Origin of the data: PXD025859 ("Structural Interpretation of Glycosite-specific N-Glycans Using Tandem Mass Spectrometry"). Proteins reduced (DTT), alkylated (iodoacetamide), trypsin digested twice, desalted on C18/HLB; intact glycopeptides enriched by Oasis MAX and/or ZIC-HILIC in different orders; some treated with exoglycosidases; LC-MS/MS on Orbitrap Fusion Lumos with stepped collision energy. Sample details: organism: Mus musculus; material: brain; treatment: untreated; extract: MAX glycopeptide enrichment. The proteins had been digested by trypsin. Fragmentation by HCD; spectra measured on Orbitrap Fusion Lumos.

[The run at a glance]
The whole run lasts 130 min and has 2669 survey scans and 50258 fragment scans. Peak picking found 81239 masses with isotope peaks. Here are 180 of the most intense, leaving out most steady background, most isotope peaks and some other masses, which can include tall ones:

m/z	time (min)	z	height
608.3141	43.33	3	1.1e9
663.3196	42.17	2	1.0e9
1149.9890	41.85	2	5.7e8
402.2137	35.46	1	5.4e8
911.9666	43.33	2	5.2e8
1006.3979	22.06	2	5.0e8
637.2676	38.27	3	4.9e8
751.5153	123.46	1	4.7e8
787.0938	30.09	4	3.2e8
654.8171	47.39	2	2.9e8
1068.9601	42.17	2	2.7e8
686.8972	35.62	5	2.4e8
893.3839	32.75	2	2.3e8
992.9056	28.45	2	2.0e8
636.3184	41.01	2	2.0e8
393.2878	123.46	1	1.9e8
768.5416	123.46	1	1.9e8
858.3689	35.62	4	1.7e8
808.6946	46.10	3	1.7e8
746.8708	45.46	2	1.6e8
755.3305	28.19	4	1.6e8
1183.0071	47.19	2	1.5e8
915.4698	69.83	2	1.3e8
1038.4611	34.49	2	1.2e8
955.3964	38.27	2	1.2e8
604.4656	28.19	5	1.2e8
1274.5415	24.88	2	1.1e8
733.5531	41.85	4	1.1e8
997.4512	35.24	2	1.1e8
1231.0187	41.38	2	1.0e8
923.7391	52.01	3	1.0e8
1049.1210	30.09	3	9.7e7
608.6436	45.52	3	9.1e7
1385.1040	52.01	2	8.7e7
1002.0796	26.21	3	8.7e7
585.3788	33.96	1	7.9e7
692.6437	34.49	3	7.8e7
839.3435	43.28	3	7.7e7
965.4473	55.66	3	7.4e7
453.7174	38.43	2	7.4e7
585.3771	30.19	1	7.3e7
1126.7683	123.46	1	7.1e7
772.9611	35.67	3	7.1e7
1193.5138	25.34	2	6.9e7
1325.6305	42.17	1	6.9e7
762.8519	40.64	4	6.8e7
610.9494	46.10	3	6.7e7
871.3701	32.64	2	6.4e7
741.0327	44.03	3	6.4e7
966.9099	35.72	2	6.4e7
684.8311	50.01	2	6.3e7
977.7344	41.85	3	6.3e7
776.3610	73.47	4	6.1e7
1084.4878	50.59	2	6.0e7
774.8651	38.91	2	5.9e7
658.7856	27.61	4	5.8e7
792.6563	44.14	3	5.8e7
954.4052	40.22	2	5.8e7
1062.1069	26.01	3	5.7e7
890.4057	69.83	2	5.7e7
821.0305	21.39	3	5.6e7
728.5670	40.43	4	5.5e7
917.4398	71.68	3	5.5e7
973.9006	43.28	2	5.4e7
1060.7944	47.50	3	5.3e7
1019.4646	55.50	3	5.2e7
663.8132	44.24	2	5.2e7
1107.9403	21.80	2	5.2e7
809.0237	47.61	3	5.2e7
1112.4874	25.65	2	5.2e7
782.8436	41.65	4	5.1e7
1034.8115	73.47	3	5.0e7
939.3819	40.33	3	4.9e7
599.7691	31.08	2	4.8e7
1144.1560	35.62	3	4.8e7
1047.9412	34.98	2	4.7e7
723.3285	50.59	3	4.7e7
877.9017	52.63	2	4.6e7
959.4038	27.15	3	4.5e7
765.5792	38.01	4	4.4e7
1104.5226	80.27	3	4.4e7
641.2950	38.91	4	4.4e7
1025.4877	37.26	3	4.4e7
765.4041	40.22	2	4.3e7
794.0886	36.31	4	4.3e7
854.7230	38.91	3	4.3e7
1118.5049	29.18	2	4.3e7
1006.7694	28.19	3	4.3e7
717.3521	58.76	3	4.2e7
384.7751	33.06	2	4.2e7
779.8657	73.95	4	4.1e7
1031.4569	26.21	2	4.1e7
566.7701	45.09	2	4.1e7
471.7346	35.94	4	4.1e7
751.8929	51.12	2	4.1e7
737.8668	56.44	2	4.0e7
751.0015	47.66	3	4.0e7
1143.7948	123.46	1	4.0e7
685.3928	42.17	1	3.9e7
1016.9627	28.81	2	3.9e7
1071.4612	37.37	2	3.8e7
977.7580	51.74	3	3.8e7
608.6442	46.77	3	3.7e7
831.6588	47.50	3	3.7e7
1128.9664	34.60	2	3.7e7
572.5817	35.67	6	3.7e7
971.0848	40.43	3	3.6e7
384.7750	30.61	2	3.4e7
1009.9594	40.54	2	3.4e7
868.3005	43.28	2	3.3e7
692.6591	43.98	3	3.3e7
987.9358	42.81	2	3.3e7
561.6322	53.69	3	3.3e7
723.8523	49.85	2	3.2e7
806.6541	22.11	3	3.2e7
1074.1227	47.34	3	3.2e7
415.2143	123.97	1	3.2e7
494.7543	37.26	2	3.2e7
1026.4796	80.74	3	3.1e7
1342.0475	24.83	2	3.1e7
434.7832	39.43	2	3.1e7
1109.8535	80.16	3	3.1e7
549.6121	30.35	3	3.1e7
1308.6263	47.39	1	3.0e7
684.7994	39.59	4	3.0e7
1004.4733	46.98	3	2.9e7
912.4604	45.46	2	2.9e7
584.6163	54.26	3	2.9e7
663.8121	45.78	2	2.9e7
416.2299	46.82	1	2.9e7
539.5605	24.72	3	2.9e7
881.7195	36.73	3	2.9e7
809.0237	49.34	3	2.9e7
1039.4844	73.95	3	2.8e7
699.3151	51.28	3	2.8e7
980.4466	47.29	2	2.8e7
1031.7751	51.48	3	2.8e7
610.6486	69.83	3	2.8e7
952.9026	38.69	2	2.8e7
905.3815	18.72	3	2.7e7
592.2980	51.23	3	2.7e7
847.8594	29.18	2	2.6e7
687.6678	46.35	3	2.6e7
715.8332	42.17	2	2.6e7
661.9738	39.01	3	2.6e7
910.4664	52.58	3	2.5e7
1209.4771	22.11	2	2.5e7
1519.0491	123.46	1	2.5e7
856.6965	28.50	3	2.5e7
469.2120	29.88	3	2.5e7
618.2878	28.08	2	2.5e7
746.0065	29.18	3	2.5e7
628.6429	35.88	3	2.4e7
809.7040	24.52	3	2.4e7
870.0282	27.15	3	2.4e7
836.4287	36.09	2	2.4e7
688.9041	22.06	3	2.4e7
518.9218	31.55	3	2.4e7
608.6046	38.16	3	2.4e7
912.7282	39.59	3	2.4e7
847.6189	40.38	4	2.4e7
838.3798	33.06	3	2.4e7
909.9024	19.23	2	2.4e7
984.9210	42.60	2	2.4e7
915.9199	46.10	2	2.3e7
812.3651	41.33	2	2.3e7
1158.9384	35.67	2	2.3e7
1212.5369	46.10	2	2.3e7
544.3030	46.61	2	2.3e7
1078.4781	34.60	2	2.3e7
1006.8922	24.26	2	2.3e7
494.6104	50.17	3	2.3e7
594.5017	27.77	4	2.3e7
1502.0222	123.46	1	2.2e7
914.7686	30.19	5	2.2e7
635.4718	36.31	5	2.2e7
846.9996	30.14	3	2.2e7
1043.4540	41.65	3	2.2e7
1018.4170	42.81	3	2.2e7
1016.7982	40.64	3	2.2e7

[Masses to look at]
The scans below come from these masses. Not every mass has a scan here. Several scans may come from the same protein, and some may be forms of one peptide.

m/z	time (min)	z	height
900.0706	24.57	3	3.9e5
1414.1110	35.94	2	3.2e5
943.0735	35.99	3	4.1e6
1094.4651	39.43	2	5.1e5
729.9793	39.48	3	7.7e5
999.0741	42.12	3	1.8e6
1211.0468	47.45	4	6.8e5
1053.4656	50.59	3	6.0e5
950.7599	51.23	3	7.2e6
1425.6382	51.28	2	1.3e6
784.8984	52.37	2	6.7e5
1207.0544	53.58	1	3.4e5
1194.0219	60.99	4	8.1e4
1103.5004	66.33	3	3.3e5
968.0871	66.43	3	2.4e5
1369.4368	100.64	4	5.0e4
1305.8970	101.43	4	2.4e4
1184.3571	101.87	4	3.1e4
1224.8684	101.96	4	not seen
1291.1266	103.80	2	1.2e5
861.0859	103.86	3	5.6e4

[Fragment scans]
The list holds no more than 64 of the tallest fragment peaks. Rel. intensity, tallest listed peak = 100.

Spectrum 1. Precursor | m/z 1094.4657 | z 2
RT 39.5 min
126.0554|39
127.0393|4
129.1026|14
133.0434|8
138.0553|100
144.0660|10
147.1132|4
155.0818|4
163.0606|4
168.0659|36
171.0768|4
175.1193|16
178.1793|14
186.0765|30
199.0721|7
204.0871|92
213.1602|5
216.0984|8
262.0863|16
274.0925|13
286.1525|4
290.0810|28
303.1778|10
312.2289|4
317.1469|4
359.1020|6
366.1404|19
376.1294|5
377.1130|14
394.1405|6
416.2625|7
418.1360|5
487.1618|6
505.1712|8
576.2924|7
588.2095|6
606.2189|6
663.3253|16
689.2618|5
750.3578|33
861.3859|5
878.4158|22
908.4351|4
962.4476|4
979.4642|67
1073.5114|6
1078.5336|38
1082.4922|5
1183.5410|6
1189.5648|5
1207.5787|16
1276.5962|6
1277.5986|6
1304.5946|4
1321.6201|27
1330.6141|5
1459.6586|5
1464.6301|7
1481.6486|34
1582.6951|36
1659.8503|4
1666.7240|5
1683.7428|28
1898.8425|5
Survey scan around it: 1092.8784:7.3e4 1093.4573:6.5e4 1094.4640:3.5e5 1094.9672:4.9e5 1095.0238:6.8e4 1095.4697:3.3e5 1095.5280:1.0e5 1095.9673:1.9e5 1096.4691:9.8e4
What each peak is: 175.12 [y(1)] | 303.18 [y(2)] | 416.26 [y(3)] | 576.29 [y(4)] | 663.33 [y(5)] | 750.36 [y(6)] | 878.42 [y(7)] | 979.46 [y(8)] | 1078.53 [y(9)] | 1207.58 [y(10)] | 1321.62 [y(11)] | 1481.65 [y(12)] | 1582.70 [y(13)] | 1683.74 [y(14)] | 1898.84 [y(16)] | 290.08 [b(2)] | 377.11 [b(3)] | 505.17 [b(4)] | 606.22 [b(5)] | 286.15 [y(2)-NH3] | 861.39 [y(7)-NH3] | 1189.56 [y(10)-H2O] | 1304.59 [y(11)-NH3] | 1464.63 [y(12)-NH3] | 1666.72 [y(14)-NH3] | 359.10 [b(3)-H2O] | 487.16 [b(4)-H2O] | 588.21 [b(5)-H2O] | 689.26 [b(6)-H2O] | 133.04 [a(1)] | 262.09 [a(2)] | 216.10 [int. SQ] | 317.15 [int. SQT] | 376.13 [int. TC[+57.0215]N]
Interpretation: C[+57.0215]ESQTTC[+57.0215]NEVTQSSC[+57.0215]IQR, probability 99%

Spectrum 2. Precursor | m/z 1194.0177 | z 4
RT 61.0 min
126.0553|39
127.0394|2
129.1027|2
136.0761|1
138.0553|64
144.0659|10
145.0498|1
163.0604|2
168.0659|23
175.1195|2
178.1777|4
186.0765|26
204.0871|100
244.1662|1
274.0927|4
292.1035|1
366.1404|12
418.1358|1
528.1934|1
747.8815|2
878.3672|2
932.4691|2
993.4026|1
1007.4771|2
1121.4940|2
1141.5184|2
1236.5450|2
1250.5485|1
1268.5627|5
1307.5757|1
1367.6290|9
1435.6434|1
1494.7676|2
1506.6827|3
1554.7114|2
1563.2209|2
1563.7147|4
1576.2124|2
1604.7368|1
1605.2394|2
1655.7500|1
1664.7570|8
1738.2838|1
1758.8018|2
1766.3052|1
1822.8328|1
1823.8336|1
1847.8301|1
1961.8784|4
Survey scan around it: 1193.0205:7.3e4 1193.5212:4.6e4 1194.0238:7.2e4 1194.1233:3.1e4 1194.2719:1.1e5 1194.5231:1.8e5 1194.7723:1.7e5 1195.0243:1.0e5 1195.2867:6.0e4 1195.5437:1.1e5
What each peak is: 175.12 [y(1)] | 1758.80 [y(18)] | 1506.68 [y(28)^2+] | 878.37 [b(7)] | 993.40 [b(8)] | 1121.49 [b(9)] | 1268.56 [b(10)] | 1367.63 [b(11)] | 1822.83 [b(16)] | 1250.55 [b(10)-H2O] | 138.06 [HexNAc fragment oxonium] | 144.07 [HexNAc fragment oxonium] | 168.07 [HexNAc-2H2O oxonium] | 186.08 [HexNAc-H2O oxonium] | 204.09 [HexNAc oxonium] | 366.14 [HexHexNAc oxonium] | 528.19 [Hex2HexNAc oxonium] | 1563.22 [Y0^2+] | 1664.76 [Y1^2+] | 1766.31 [Y2^2+] | 136.08 [immonium Y] | 1563.71 [Y0^2+ M+1] | 1823.83 [b(16) M+1]
Interpretation: IGYWNEDDKFVPAATDAQAGGDNSSVQNR, glycosylated (about 1648 Da of glycan, composition uncertain), probability 90%

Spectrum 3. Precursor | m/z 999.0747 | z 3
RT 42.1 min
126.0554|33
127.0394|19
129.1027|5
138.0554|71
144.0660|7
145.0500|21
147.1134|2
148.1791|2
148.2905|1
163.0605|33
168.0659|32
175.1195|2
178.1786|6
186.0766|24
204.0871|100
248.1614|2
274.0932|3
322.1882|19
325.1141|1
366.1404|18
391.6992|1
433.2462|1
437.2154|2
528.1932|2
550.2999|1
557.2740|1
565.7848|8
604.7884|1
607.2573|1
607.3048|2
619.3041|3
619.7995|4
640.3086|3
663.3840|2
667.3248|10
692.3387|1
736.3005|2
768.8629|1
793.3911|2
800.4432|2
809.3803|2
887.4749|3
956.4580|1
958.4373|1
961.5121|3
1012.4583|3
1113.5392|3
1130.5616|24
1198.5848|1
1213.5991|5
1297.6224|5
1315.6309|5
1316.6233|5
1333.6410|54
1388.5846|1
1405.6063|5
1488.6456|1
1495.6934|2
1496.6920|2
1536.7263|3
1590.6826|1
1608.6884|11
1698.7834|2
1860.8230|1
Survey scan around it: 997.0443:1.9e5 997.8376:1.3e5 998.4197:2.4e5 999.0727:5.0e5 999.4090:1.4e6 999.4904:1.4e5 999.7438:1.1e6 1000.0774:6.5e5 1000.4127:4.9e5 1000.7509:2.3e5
What each peak is: 175.12 [y(1)] | 322.19 [y(2)] | 437.22 [y(3)] | 550.30 [y(4)] | 663.38 [y(5)] | 800.44 [y(6)] | 887.47 [y(7)] | 809.38 [b(7)] | 956.46 [b(8)] | 138.06 [HexNAc fragment oxonium] | 144.07 [HexNAc fragment oxonium] | 168.07 [HexNAc-2H2O oxonium] | 186.08 [HexNAc-H2O oxonium] | 204.09 [HexNAc oxonium] | 366.14 [HexHexNAc oxonium] | 528.19 [Hex2HexNAc oxonium] | 565.78 [Y0^2+] | 667.32 [Y1^2+] | 768.86 [Y2^2+] | 1130.56 [Y0] | 1333.64 [Y1] | 1536.73 [Y2] | 1698.78 [Y3] | 1860.82 [Y4]
Interpretation: N[+1864.6342]ESHLIDFR, probability 90%

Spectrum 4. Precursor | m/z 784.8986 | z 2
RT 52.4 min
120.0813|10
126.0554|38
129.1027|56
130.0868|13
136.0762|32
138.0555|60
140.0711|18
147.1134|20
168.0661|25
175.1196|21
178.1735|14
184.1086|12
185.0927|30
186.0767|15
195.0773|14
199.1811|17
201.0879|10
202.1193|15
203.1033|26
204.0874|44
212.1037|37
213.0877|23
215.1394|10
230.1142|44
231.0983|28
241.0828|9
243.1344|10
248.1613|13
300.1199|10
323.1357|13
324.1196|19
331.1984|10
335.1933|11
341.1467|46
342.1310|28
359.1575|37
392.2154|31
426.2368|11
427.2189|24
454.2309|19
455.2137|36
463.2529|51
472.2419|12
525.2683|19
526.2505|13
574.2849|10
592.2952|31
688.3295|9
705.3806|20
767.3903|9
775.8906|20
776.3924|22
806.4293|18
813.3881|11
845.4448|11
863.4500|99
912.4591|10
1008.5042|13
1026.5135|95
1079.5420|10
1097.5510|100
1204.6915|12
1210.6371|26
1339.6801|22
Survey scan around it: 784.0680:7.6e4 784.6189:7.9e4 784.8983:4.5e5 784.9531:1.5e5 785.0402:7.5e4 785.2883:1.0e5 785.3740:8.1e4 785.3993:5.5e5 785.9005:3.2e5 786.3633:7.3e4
What each peak is: 147.11 [y(1)] | 248.16 [y(2)] | 335.19 [y(3)] | 392.22 [y(4)] | 463.25 [y(5)] | 592.30 [y(6)] | 705.38 [y(7)] | 806.43 [y(8)] | 863.45 [y(9)] | 1026.51 [y(10)] | 1097.55 [y(11)] | 1210.64 [y(12)] | 1339.68 [y(13)] | 230.11 [b(2)] | 359.16 [b(3)] | 472.24 [b(4)] | 129.10 [y(1)-H2O] | 130.09 [y(1)-NH3] | 574.28 [y(6)-H2O] | 845.44 [y(9)-H2O] | 1008.50 [y(10)-H2O] | 1079.54 [y(11)-H2O] | 212.10 [b(2)-H2O] | 213.09 [b(2)-NH3] | 341.15 [b(3)-H2O] | 342.13 [b(3)-NH3] | 454.23 [b(4)-H2O] | 455.21 [b(4)-NH3] | 525.27 [b(5)-H2O] | 526.25 [b(5)-NH3] | 688.33 [b(6)-H2O] | 202.12 [a(2)] | 775.89 [p-H2O^2+] | 201.09 [int. EA] | 203.10 [int. TE-CO] | 215.14 [int. TL] | 231.10 [int. TE] | 243.13 [int. EI] | 136.08 [immonium Y] | 776.39 [p-H2O^2+ M+1]
Interpretation: QTEIAYGTLEAGSTK, probability 99%

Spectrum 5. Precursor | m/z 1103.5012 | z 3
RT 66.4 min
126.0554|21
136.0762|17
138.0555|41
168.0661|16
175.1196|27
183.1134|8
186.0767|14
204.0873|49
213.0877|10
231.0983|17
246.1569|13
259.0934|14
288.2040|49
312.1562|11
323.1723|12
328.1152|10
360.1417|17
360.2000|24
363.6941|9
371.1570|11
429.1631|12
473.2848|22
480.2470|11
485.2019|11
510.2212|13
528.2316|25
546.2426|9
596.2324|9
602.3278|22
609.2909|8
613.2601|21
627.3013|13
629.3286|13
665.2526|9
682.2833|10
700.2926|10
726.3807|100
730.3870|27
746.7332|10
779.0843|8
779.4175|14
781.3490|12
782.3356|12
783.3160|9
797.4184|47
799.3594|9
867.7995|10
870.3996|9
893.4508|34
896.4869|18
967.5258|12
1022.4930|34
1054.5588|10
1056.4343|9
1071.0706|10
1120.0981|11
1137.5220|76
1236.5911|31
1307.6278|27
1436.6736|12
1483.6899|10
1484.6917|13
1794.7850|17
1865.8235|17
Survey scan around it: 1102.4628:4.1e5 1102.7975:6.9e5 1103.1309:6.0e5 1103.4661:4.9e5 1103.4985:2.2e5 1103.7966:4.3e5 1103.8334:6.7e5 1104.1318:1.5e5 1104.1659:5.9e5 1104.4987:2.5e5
What each peak is: 175.12 [y(1)] | 246.16 [y(2)] | 360.20 [y(3)] | 473.28 [y(4)] | 602.33 [y(5)] | 730.39 [y(6)] | 893.45 [y(7)] | 1022.49 [y(8)] | 1137.52 [y(9)] | 1236.59 [y(10)] | 1307.63 [y(11)] | 1436.67 [y(12)] | 1794.79 [y(16)] | 1865.82 [y(17)] | 546.24 [b(5)] | 183.11 [b(2)-H2O] | 312.16 [b(3)-H2O] | 528.23 [b(5)-H2O] | 627.30 [b(6)-H2O] | 360.14 [int. TEE] | 371.16 [int. PSGE] | 485.20 [int. PSGEN] | 613.26 [int. PSGENQ] | 136.08 [immonium Y]
Interpretation: VTEESVPSGENQSVAGGDEEAVDEYQELNAR, probability 99%

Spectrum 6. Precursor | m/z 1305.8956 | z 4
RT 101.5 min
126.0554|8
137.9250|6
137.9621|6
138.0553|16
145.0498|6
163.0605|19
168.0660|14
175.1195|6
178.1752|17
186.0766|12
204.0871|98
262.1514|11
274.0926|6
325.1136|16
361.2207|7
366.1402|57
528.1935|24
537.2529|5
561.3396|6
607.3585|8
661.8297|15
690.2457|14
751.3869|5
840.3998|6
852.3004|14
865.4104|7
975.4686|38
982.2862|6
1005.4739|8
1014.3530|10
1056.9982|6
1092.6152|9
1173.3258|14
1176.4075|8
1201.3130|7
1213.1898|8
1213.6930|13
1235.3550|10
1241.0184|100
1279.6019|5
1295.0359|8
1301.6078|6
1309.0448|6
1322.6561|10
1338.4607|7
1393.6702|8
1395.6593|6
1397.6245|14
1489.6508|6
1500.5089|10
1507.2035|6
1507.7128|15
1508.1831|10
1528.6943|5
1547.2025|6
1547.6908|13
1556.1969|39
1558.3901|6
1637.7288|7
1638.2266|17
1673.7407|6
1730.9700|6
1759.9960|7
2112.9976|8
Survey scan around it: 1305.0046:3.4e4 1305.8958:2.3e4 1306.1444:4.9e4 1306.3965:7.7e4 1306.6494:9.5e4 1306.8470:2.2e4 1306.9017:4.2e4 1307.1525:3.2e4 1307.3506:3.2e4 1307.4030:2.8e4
What each peak is: 175.12 [y(1)] | 262.15 [y(2)] | 361.22 [y(3)] | 561.34 [y(5)] | 1730.97 [y(33)^2+] | 607.36 [b(6)] | 1213.19 [b(24)^2+] | 138.06 [HexNAc fragment oxonium] | 168.07 [HexNAc-2H2O oxonium] | 186.08 [HexNAc-H2O oxonium] | 204.09 [HexNAc oxonium] | 366.14 [HexHexNAc oxonium] | 528.19 [Hex2HexNAc oxonium] | 1173.33 [Y0^3+] | 1241.02 [Y1^3+] | 1213.69 [b(24)^2+ M+1]
Interpretation: GHLVLSPPPPHTGPALISALNILEGFN[+1702.5813]LTSLVSR, probability 90%

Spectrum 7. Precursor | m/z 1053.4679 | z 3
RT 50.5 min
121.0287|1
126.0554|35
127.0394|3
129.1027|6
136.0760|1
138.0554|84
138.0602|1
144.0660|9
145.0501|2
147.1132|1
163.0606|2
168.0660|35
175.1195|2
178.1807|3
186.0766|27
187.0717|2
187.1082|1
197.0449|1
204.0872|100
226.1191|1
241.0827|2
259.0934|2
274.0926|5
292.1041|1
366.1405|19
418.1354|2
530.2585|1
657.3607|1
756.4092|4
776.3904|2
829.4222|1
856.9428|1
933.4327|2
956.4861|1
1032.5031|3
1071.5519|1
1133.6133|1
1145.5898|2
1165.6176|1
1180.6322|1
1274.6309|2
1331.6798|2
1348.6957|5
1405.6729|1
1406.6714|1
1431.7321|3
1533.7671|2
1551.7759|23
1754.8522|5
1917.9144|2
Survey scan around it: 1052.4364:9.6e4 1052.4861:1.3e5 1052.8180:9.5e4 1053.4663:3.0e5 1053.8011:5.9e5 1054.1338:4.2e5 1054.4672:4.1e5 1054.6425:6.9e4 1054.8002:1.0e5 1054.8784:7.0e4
What each peak is: 147.11 [y(1)] | 756.41 [y(6)] | 1133.61 [y(9)] | 829.42 [b(7)] | 1071.55 [b(9)] | 129.10 [y(1)-H2O] | 138.06 [HexNAc fragment oxonium] | 144.07 [HexNAc fragment oxonium] | 168.07 [HexNAc-2H2O oxonium] | 186.08 [HexNAc-H2O oxonium] | 204.09 [HexNAc oxonium] | 366.14 [HexHexNAc oxonium] | 776.39 [Y1^2+] | 1348.70 [Y0] | 1551.78 [Y1] | 1754.85 [Y2] | 136.08 [immonium Y]
Interpretation: TNYTLHVIEMK, glycosylated (about 1810 Da of glycan, composition uncertain), probability 90%

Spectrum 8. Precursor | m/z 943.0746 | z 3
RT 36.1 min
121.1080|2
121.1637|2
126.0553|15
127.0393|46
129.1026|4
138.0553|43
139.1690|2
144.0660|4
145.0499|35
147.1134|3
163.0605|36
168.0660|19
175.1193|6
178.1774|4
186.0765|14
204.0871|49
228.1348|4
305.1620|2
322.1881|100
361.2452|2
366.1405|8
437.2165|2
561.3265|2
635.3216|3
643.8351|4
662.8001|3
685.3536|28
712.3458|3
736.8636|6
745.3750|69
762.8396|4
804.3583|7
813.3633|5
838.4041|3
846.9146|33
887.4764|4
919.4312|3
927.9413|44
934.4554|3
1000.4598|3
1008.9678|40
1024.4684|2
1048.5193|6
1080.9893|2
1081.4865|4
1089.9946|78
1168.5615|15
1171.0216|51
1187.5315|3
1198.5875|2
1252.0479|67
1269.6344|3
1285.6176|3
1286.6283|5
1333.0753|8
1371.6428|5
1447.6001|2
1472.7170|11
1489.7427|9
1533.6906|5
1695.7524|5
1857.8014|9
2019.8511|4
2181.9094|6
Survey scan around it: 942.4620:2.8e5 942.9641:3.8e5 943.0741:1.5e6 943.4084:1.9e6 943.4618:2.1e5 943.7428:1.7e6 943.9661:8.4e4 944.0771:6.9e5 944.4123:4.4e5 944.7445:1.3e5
What each peak is: 175.12 [y(1)] | 322.19 [y(2)] | 437.22 [y(3)] | 887.48 [y(7)] | 305.16 [y(2)-NH3] | 138.06 [HexNAc fragment oxonium] | 144.07 [HexNAc fragment oxonium] | 168.07 [HexNAc-2H2O oxonium] | 186.08 [HexNAc-H2O oxonium] | 204.09 [HexNAc oxonium] | 366.14 [HexHexNAc oxonium] | 643.84 [Y0^2+] | 745.38 [Y1^2+] | 846.91 [Y2^2+] | 927.94 [Y3^2+] | 1008.97 [Y4^2+] | 1089.99 [Y5^2+] | 1489.74 [Y1]
Interpretation: RNESHLIDFR plus an N-glycan near 1541 Da; its composition is open, probability 90%

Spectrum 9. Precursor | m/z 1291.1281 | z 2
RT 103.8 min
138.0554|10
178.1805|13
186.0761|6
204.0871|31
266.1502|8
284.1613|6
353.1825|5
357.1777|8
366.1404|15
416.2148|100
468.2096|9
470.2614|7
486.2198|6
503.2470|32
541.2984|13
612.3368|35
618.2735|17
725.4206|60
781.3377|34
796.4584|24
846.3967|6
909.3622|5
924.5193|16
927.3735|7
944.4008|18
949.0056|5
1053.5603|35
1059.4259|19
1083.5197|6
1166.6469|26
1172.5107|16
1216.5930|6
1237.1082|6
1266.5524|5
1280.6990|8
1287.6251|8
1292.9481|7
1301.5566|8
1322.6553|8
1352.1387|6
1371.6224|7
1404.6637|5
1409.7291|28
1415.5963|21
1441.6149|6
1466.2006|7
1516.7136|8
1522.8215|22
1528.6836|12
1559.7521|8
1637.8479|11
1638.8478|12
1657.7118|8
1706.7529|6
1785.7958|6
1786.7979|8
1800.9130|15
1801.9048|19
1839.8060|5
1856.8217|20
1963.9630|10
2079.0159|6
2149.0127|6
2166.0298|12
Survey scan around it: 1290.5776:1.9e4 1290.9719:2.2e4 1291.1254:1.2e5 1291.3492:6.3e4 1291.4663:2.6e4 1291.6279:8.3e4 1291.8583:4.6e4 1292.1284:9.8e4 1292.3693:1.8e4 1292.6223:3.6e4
What each peak is: 416.21 [y(4)] | 503.25 [y(5)] | 618.27 [y(6)] | 781.34 [y(7)] | 944.40 [y(8)] | 1059.43 [y(9)] | 1172.51 [y(10)] | 1301.56 [y(11)] | 1415.60 [y(12)] | 1528.68 [y(13)] | 1657.71 [y(14)] | 1785.80 [y(15)] | 1856.82 [y(16)] | 357.18 [b(3)] | 470.26 [b(4)] | 541.30 [b(5)] | 612.34 [b(6)] | 725.42 [b(7)] | 796.46 [b(8)] | 924.52 [b(9)] | 1053.56 [b(10)] | 1166.65 [b(11)] | 1280.70 [b(12)] | 1409.73 [b(13)] | 1522.82 [b(14)] | 1637.85 [b(15)] | 1800.91 [b(16)] | 1963.96 [b(17)] | 2166.03 [b(19)] | 486.22 [y(5)-NH3] | 927.37 [y(8)-NH3] | 1839.81 [y(16)-NH3] | 2149.01 [b(19)-NH3] | 266.15 [int. PSV-H2O] | 284.16 [int. PSV] | 1638.85 [b(15) M+1] | 1786.80 [y(15) M+1] | 1801.90 [b(16) M+1]
Interpretation: VEQIAAIAQELNELDYYDSPSVN, probability 99%

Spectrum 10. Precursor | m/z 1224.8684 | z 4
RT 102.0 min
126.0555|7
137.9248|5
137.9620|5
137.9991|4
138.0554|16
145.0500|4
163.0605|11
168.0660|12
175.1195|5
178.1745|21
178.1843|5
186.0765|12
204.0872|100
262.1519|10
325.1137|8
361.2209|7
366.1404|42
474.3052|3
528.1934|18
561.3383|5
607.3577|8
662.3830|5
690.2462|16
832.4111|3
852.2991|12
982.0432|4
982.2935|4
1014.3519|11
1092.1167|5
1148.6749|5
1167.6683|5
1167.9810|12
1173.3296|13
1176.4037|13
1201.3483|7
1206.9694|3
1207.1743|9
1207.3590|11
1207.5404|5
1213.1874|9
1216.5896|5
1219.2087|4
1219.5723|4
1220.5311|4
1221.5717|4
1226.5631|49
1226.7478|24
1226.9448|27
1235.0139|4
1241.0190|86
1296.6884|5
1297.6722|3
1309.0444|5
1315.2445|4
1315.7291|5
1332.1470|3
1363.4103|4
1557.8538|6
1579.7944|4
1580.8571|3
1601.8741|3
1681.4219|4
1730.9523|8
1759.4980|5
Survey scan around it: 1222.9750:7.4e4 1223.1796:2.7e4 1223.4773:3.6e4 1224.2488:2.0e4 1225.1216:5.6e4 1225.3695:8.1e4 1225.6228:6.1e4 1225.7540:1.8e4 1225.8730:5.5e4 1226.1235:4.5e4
What each peak is: 175.12 [y(1)] | 262.15 [y(2)] | 361.22 [y(3)] | 474.31 [y(4)] | 561.34 [y(5)] | 662.38 [y(6)] | 607.36 [b(6)] | 1092.12 [b(22)^2+] | 1148.67 [b(23)^2+] | 1213.19 [b(24)^2+] | 1315.24 [b(26)^2+] | 138.06 [HexNAc fragment oxonium] | 168.07 [HexNAc-2H2O oxonium] | 186.08 [HexNAc-H2O oxonium] | 204.09 [HexNAc oxonium] | 366.14 [HexHexNAc oxonium] | 528.19 [Hex2HexNAc oxonium] | 1173.33 [Y0^3+] | 1241.02 [Y1^3+] | 1759.50 [Y0^2+]
Interpretation: GHLVLSPPPPHTGPALISALNILEGFN[+1378.4757]LTSLVSR, probability 90%

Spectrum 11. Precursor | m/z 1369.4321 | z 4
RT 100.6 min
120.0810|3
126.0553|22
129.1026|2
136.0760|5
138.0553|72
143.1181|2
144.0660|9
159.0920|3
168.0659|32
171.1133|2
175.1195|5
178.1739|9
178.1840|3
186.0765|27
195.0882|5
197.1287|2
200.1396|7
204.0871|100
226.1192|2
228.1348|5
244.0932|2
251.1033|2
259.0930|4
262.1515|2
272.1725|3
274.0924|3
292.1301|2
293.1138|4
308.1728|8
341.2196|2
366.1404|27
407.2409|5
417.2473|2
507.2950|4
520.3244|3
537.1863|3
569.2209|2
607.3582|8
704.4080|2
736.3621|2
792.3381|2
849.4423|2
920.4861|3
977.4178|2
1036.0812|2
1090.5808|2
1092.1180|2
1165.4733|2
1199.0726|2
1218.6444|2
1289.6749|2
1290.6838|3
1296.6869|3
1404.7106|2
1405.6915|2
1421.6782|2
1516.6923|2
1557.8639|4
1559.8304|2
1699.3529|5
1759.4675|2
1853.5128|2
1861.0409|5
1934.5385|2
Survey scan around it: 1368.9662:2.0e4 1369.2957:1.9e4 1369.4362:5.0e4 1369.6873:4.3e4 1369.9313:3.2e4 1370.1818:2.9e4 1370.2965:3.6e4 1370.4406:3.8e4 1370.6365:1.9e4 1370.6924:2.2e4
What each peak is: 175.12 [y(1)] | 262.15 [y(2)] | 195.09 [b(2)] | 308.17 [b(3)] | 407.24 [b(4)] | 520.32 [b(5)] | 607.36 [b(6)] | 704.41 [b(7)] | 1092.12 [b(22)^2+] | 138.06 [HexNAc fragment oxonium] | 144.07 [HexNAc fragment oxonium] | 168.07 [HexNAc-2H2O oxonium] | 186.08 [HexNAc-H2O oxonium] | 204.09 [HexNAc oxonium] | 366.14 [HexHexNAc oxonium] | 1759.47 [Y0^2+] | 1861.04 [Y1^2+] | 200.14 [int. LN-CO] | 226.12 [int. GPA] | 228.13 [int. LN] | 341.22 [int. LNI] | 120.08 [immonium F]
Interpretation: GHLVLSPPPPHTGPALISALNILEGFNLTSLVSR with an N-glycan of about 1956 Da, composition not settled, taking the precursor as the M+1 isotope peak, probability 90%

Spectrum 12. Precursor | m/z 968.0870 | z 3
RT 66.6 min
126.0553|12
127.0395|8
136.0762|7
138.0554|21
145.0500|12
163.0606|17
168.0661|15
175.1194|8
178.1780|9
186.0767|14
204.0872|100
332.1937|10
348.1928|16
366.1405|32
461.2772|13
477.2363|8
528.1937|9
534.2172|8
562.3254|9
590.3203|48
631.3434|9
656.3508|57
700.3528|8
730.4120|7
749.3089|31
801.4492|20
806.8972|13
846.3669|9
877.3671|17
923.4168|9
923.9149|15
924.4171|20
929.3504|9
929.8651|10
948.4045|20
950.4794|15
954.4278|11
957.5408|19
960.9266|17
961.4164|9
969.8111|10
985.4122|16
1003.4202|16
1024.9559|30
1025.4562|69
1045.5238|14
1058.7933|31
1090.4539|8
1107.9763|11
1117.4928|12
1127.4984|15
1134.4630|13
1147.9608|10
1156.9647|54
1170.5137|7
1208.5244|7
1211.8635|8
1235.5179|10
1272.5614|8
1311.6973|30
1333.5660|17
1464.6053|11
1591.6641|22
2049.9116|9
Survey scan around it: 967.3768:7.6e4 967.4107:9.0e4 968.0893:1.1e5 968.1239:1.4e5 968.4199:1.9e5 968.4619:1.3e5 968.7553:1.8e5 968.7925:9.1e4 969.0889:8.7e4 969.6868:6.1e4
What each peak is: 175.12 [y(1)] | 534.22 [y(4)] | 749.31 [y(6)] | 877.37 [y(7)] | 948.40 [y(8)] | 1134.46 [y(10)] | 1235.52 [y(11)] | 1156.96 [y(21)^2+] | 348.19 [b(3)] | 461.28 [b(4)] | 590.32 [b(5)] | 1045.52 [b(10)] | 1107.98 [y(21)-H3PO4^2+] | 1147.96 [y(21)-H2O^2+] | 562.33 [a(5)] | 136.08 [immonium Y]
Interpretation: ALYLEPSDGVS[+79.9663]PTQETGEAQSQDDER, probability 60%; else ALYLEPSDGVSPT[+79.9663]QETGEAQSQDDER, probability 15%

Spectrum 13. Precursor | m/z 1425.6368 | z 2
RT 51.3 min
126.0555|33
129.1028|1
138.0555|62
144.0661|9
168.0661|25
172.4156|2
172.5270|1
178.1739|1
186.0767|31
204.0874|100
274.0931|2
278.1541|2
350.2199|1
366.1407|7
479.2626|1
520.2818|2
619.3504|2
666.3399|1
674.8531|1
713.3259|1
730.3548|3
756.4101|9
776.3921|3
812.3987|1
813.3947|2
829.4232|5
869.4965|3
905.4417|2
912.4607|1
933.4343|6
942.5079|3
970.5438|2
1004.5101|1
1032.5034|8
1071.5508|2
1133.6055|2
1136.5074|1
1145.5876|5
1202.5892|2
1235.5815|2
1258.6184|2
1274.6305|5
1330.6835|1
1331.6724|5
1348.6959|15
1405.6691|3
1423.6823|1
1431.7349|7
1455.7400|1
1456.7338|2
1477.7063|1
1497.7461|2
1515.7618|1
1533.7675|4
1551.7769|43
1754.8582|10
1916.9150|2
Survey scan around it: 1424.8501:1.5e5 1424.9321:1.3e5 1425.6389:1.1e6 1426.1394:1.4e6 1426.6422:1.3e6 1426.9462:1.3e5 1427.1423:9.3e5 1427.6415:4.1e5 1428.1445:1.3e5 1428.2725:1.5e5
What each peak is: 278.15 [y(2)] | 520.28 [y(4)] | 619.35 [y(5)] | 756.41 [y(6)] | 869.50 [y(7)] | 970.54 [y(8)] | 1133.61 [y(9)] | 730.35 [b(6)] | 829.42 [b(7)] | 942.51 [b(8)] | 1071.55 [b(9)] | 1202.59 [b(10)] | 129.10 [y(1)-H2O] | 713.33 [b(6)-NH3] | 812.40 [b(7)-NH3] | 138.06 [HexNAc fragment oxonium] | 144.07 [HexNAc fragment oxonium] | 168.07 [HexNAc-2H2O oxonium] | 186.08 [HexNAc-H2O oxonium] | 204.09 [HexNAc oxonium] | 366.14 [HexHexNAc oxonium] | 674.85 [Y0^2+] | 776.39 [Y1^2+] | 1348.70 [Y0] | 1551.78 [Y1] | 1754.86 [Y2] | 1916.92 [Y3] | 350.22 [int. LHV] | 479.26 [int. HVIE]
Interpretation: TN[+1501.5553]YTLHVIEMK, probability 90%

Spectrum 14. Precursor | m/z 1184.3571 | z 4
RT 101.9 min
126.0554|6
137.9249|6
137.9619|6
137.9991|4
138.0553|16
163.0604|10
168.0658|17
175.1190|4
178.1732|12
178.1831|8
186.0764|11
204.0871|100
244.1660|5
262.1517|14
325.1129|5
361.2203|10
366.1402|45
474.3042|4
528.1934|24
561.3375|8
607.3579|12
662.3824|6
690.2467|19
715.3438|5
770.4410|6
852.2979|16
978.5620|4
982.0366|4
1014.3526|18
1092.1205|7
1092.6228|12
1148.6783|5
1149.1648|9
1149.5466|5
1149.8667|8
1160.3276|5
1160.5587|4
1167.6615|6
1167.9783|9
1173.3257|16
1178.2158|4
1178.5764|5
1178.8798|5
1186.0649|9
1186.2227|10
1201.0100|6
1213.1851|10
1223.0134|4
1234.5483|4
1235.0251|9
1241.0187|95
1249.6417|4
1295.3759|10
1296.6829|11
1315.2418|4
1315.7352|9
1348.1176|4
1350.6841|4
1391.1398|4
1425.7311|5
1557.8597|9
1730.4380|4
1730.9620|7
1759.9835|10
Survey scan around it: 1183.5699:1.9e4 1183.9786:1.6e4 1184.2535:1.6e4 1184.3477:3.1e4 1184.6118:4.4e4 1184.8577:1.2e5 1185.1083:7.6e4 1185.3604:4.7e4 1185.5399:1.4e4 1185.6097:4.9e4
What each peak is: 175.12 [y(1)] | 262.15 [y(2)] | 361.22 [y(3)] | 474.30 [y(4)] | 561.34 [y(5)] | 662.38 [y(6)] | 1730.96 [y(33)^2+] | 607.36 [b(6)] | 978.56 [b(20)^2+] | 1092.12 [b(22)^2+] | 1148.68 [b(23)^2+] | 1213.19 [b(24)^2+] | 1315.24 [b(26)^2+] | 138.06 [HexNAc fragment oxonium] | 168.07 [HexNAc-2H2O oxonium] | 186.08 [HexNAc-H2O oxonium] | 204.09 [HexNAc oxonium] | 366.14 [HexHexNAc oxonium] | 528.19 [Hex2HexNAc oxonium] | 1173.33 [Y0^3+] | 1241.02 [Y1^3+] | 1092.62 [b(22)^2+ M+1] | 1315.74 [b(26)^2+ M+1]
Interpretation: GHLVLSPPPPHTGPALISALNILEGFN[+1216.4229]LTSLVSR, probability 90%

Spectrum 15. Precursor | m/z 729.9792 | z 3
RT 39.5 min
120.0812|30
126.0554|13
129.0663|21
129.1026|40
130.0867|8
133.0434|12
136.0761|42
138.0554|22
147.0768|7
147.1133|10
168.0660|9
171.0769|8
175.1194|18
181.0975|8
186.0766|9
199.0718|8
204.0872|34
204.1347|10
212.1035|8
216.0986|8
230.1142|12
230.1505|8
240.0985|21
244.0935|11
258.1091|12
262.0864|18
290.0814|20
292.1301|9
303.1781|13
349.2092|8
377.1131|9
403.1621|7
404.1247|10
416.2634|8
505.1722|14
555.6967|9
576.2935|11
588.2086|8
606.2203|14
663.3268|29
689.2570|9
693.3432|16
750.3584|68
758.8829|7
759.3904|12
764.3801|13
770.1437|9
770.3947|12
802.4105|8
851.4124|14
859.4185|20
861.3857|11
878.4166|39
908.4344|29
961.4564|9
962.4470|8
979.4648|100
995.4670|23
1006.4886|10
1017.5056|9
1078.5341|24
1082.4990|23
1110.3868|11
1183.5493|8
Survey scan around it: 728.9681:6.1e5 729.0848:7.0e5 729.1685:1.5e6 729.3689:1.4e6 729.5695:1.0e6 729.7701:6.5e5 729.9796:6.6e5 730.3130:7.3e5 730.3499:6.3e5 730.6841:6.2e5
The same neutral mass as scan 1, in a different charge state and at about the same time. Shared peaks include that scan's y(2), y(3), y(4), y(5), y(6), y(7), y(8) and y(9).
What each peak is: 175.12 [y(1)] | 303.18 [y(2)] | 416.26 [y(3)] | 576.29 [y(4)] | 663.33 [y(5)] | 750.36 [y(6)] | 878.42 [y(7)] | 979.46 [y(8)] | 1078.53 [y(9)] | 290.08 [b(2)] | 377.11 [b(3)] | 505.17 [b(4)] | 606.22 [b(5)] | 1110.39 [b(9)] | 861.39 [y(7)-NH3] | 961.46 [y(8)-H2O] | 962.45 [y(8)-NH3] | 588.21 [b(5)-H2O] | 689.26 [b(6)-H2O] | 133.04 [a(1)] | 262.09 [a(2)] | 212.10 [int. QT-H2O] | 216.10 [int. SQ] | 230.11 [int. QT] | 244.09 [int. NE] | 404.12 [int. C[+57.0215]NE]
Interpretation: C[+57.0215]ESQTTC[+57.0215]NEVTQSSC[+57.0215]IQR, probability 99%
Looks chimeric with: TKSENGLEFTSSGSANTETTK, 3+, precursor 730.35. Ions: 147.11 [y(1)] | 230.15 [b(2)] | 349.21 [y(3)] | 693.34 [y(6)] | 764.38 [y(7)] | 851.41 [y(8)] | 859.42 [b(8)] | 908.43 [y(9)] | 995.47 [y(10)] | 1006.49 [b(9)] | 1082.50 [y(11)] | 1183.55 [y(12)]

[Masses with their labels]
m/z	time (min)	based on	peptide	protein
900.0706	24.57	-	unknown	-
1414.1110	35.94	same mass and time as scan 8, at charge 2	RNESHLIDFR, glycosylated (about 1541 Da of glycan, composition uncertain)	Ggt7
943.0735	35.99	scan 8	RNESHLIDFR carrying about 1541 Da of N-glycan of unsettled composition	Ggt7
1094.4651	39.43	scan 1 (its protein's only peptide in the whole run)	C[+57.0215]ESQTTC[+57.0215]NEVTQSSC[+57.0215]IQR	Ank2 (rests on one peptide)
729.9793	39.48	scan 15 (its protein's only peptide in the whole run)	C[+57.0215]ESQTTC[+57.0215]NEVTQSSC[+57.0215]IQR	Ank2 (rests on one peptide)
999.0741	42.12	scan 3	N[+1864.6342]ESHLIDFR	Ggt7
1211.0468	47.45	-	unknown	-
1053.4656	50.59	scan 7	TNYTLHVIEMK, glycosylated (about 1810 Da of glycan, composition uncertain)	Gria1
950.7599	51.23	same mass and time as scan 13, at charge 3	TN[+1501.5553]YTLHVIEMK	Gria1
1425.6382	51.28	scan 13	TN[+1501.5553]YTLHVIEMK	Gria1
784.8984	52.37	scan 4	QTEIAYGTLEAGSTK	Gria1
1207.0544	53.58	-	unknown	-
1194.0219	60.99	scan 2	IGYWNEDDKFVPAATDAQAGGDNSSVQNR plus an N-glycan near 1648 Da; its composition is open	Gria1
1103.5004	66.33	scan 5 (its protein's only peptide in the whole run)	VTEESVPSGENQSVAGGDEEAVDEYQELNAR	Exoc1 (rests on one peptide)
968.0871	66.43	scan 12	ALYLEPSDGVS[+79.9663]PTQETGEAQSQDDER (uncertain)	Sbf1, if the peptide is right
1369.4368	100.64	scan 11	GHLVLSPPPPHTGPALISALNILEGFNLTSLVSR, glycosylated (about 1956 Da of glycan, composition uncertain), taking the precursor as the M+1 isotope peak	Ggt7
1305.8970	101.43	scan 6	GHLVLSPPPPHTGPALISALNILEGFN[+1702.5813]LTSLVSR	Ggt7
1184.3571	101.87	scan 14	GHLVLSPPPPHTGPALISALNILEGFN[+1216.4229]LTSLVSR	Ggt7
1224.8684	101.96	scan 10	GHLVLSPPPPHTGPALISALNILEGFN[+1378.4757]LTSLVSR	Ggt7
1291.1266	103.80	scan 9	VEQIAAIAQELNELDYYDSPSVN	Actn1 (or a close relative)
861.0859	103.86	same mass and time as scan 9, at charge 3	VEQIAAIAQELNELDYYDSPSVN	Actn1 (or a close relative)

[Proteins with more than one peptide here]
- Scans 2, 4, 7 and 13: 3 peptides of Glutamate receptor 1 (Gria1, P23818). These scans cover residues 362-372, 379-407 and 656-670 of its 907 residues.
- Scans 3, 6, 8, 10, 11 and 14: 3 peptides of Glutathione hydrolase 7 (Ggt7, Q99JP7). These scans cover residues 197-206 and 368-401 of its 662 residues.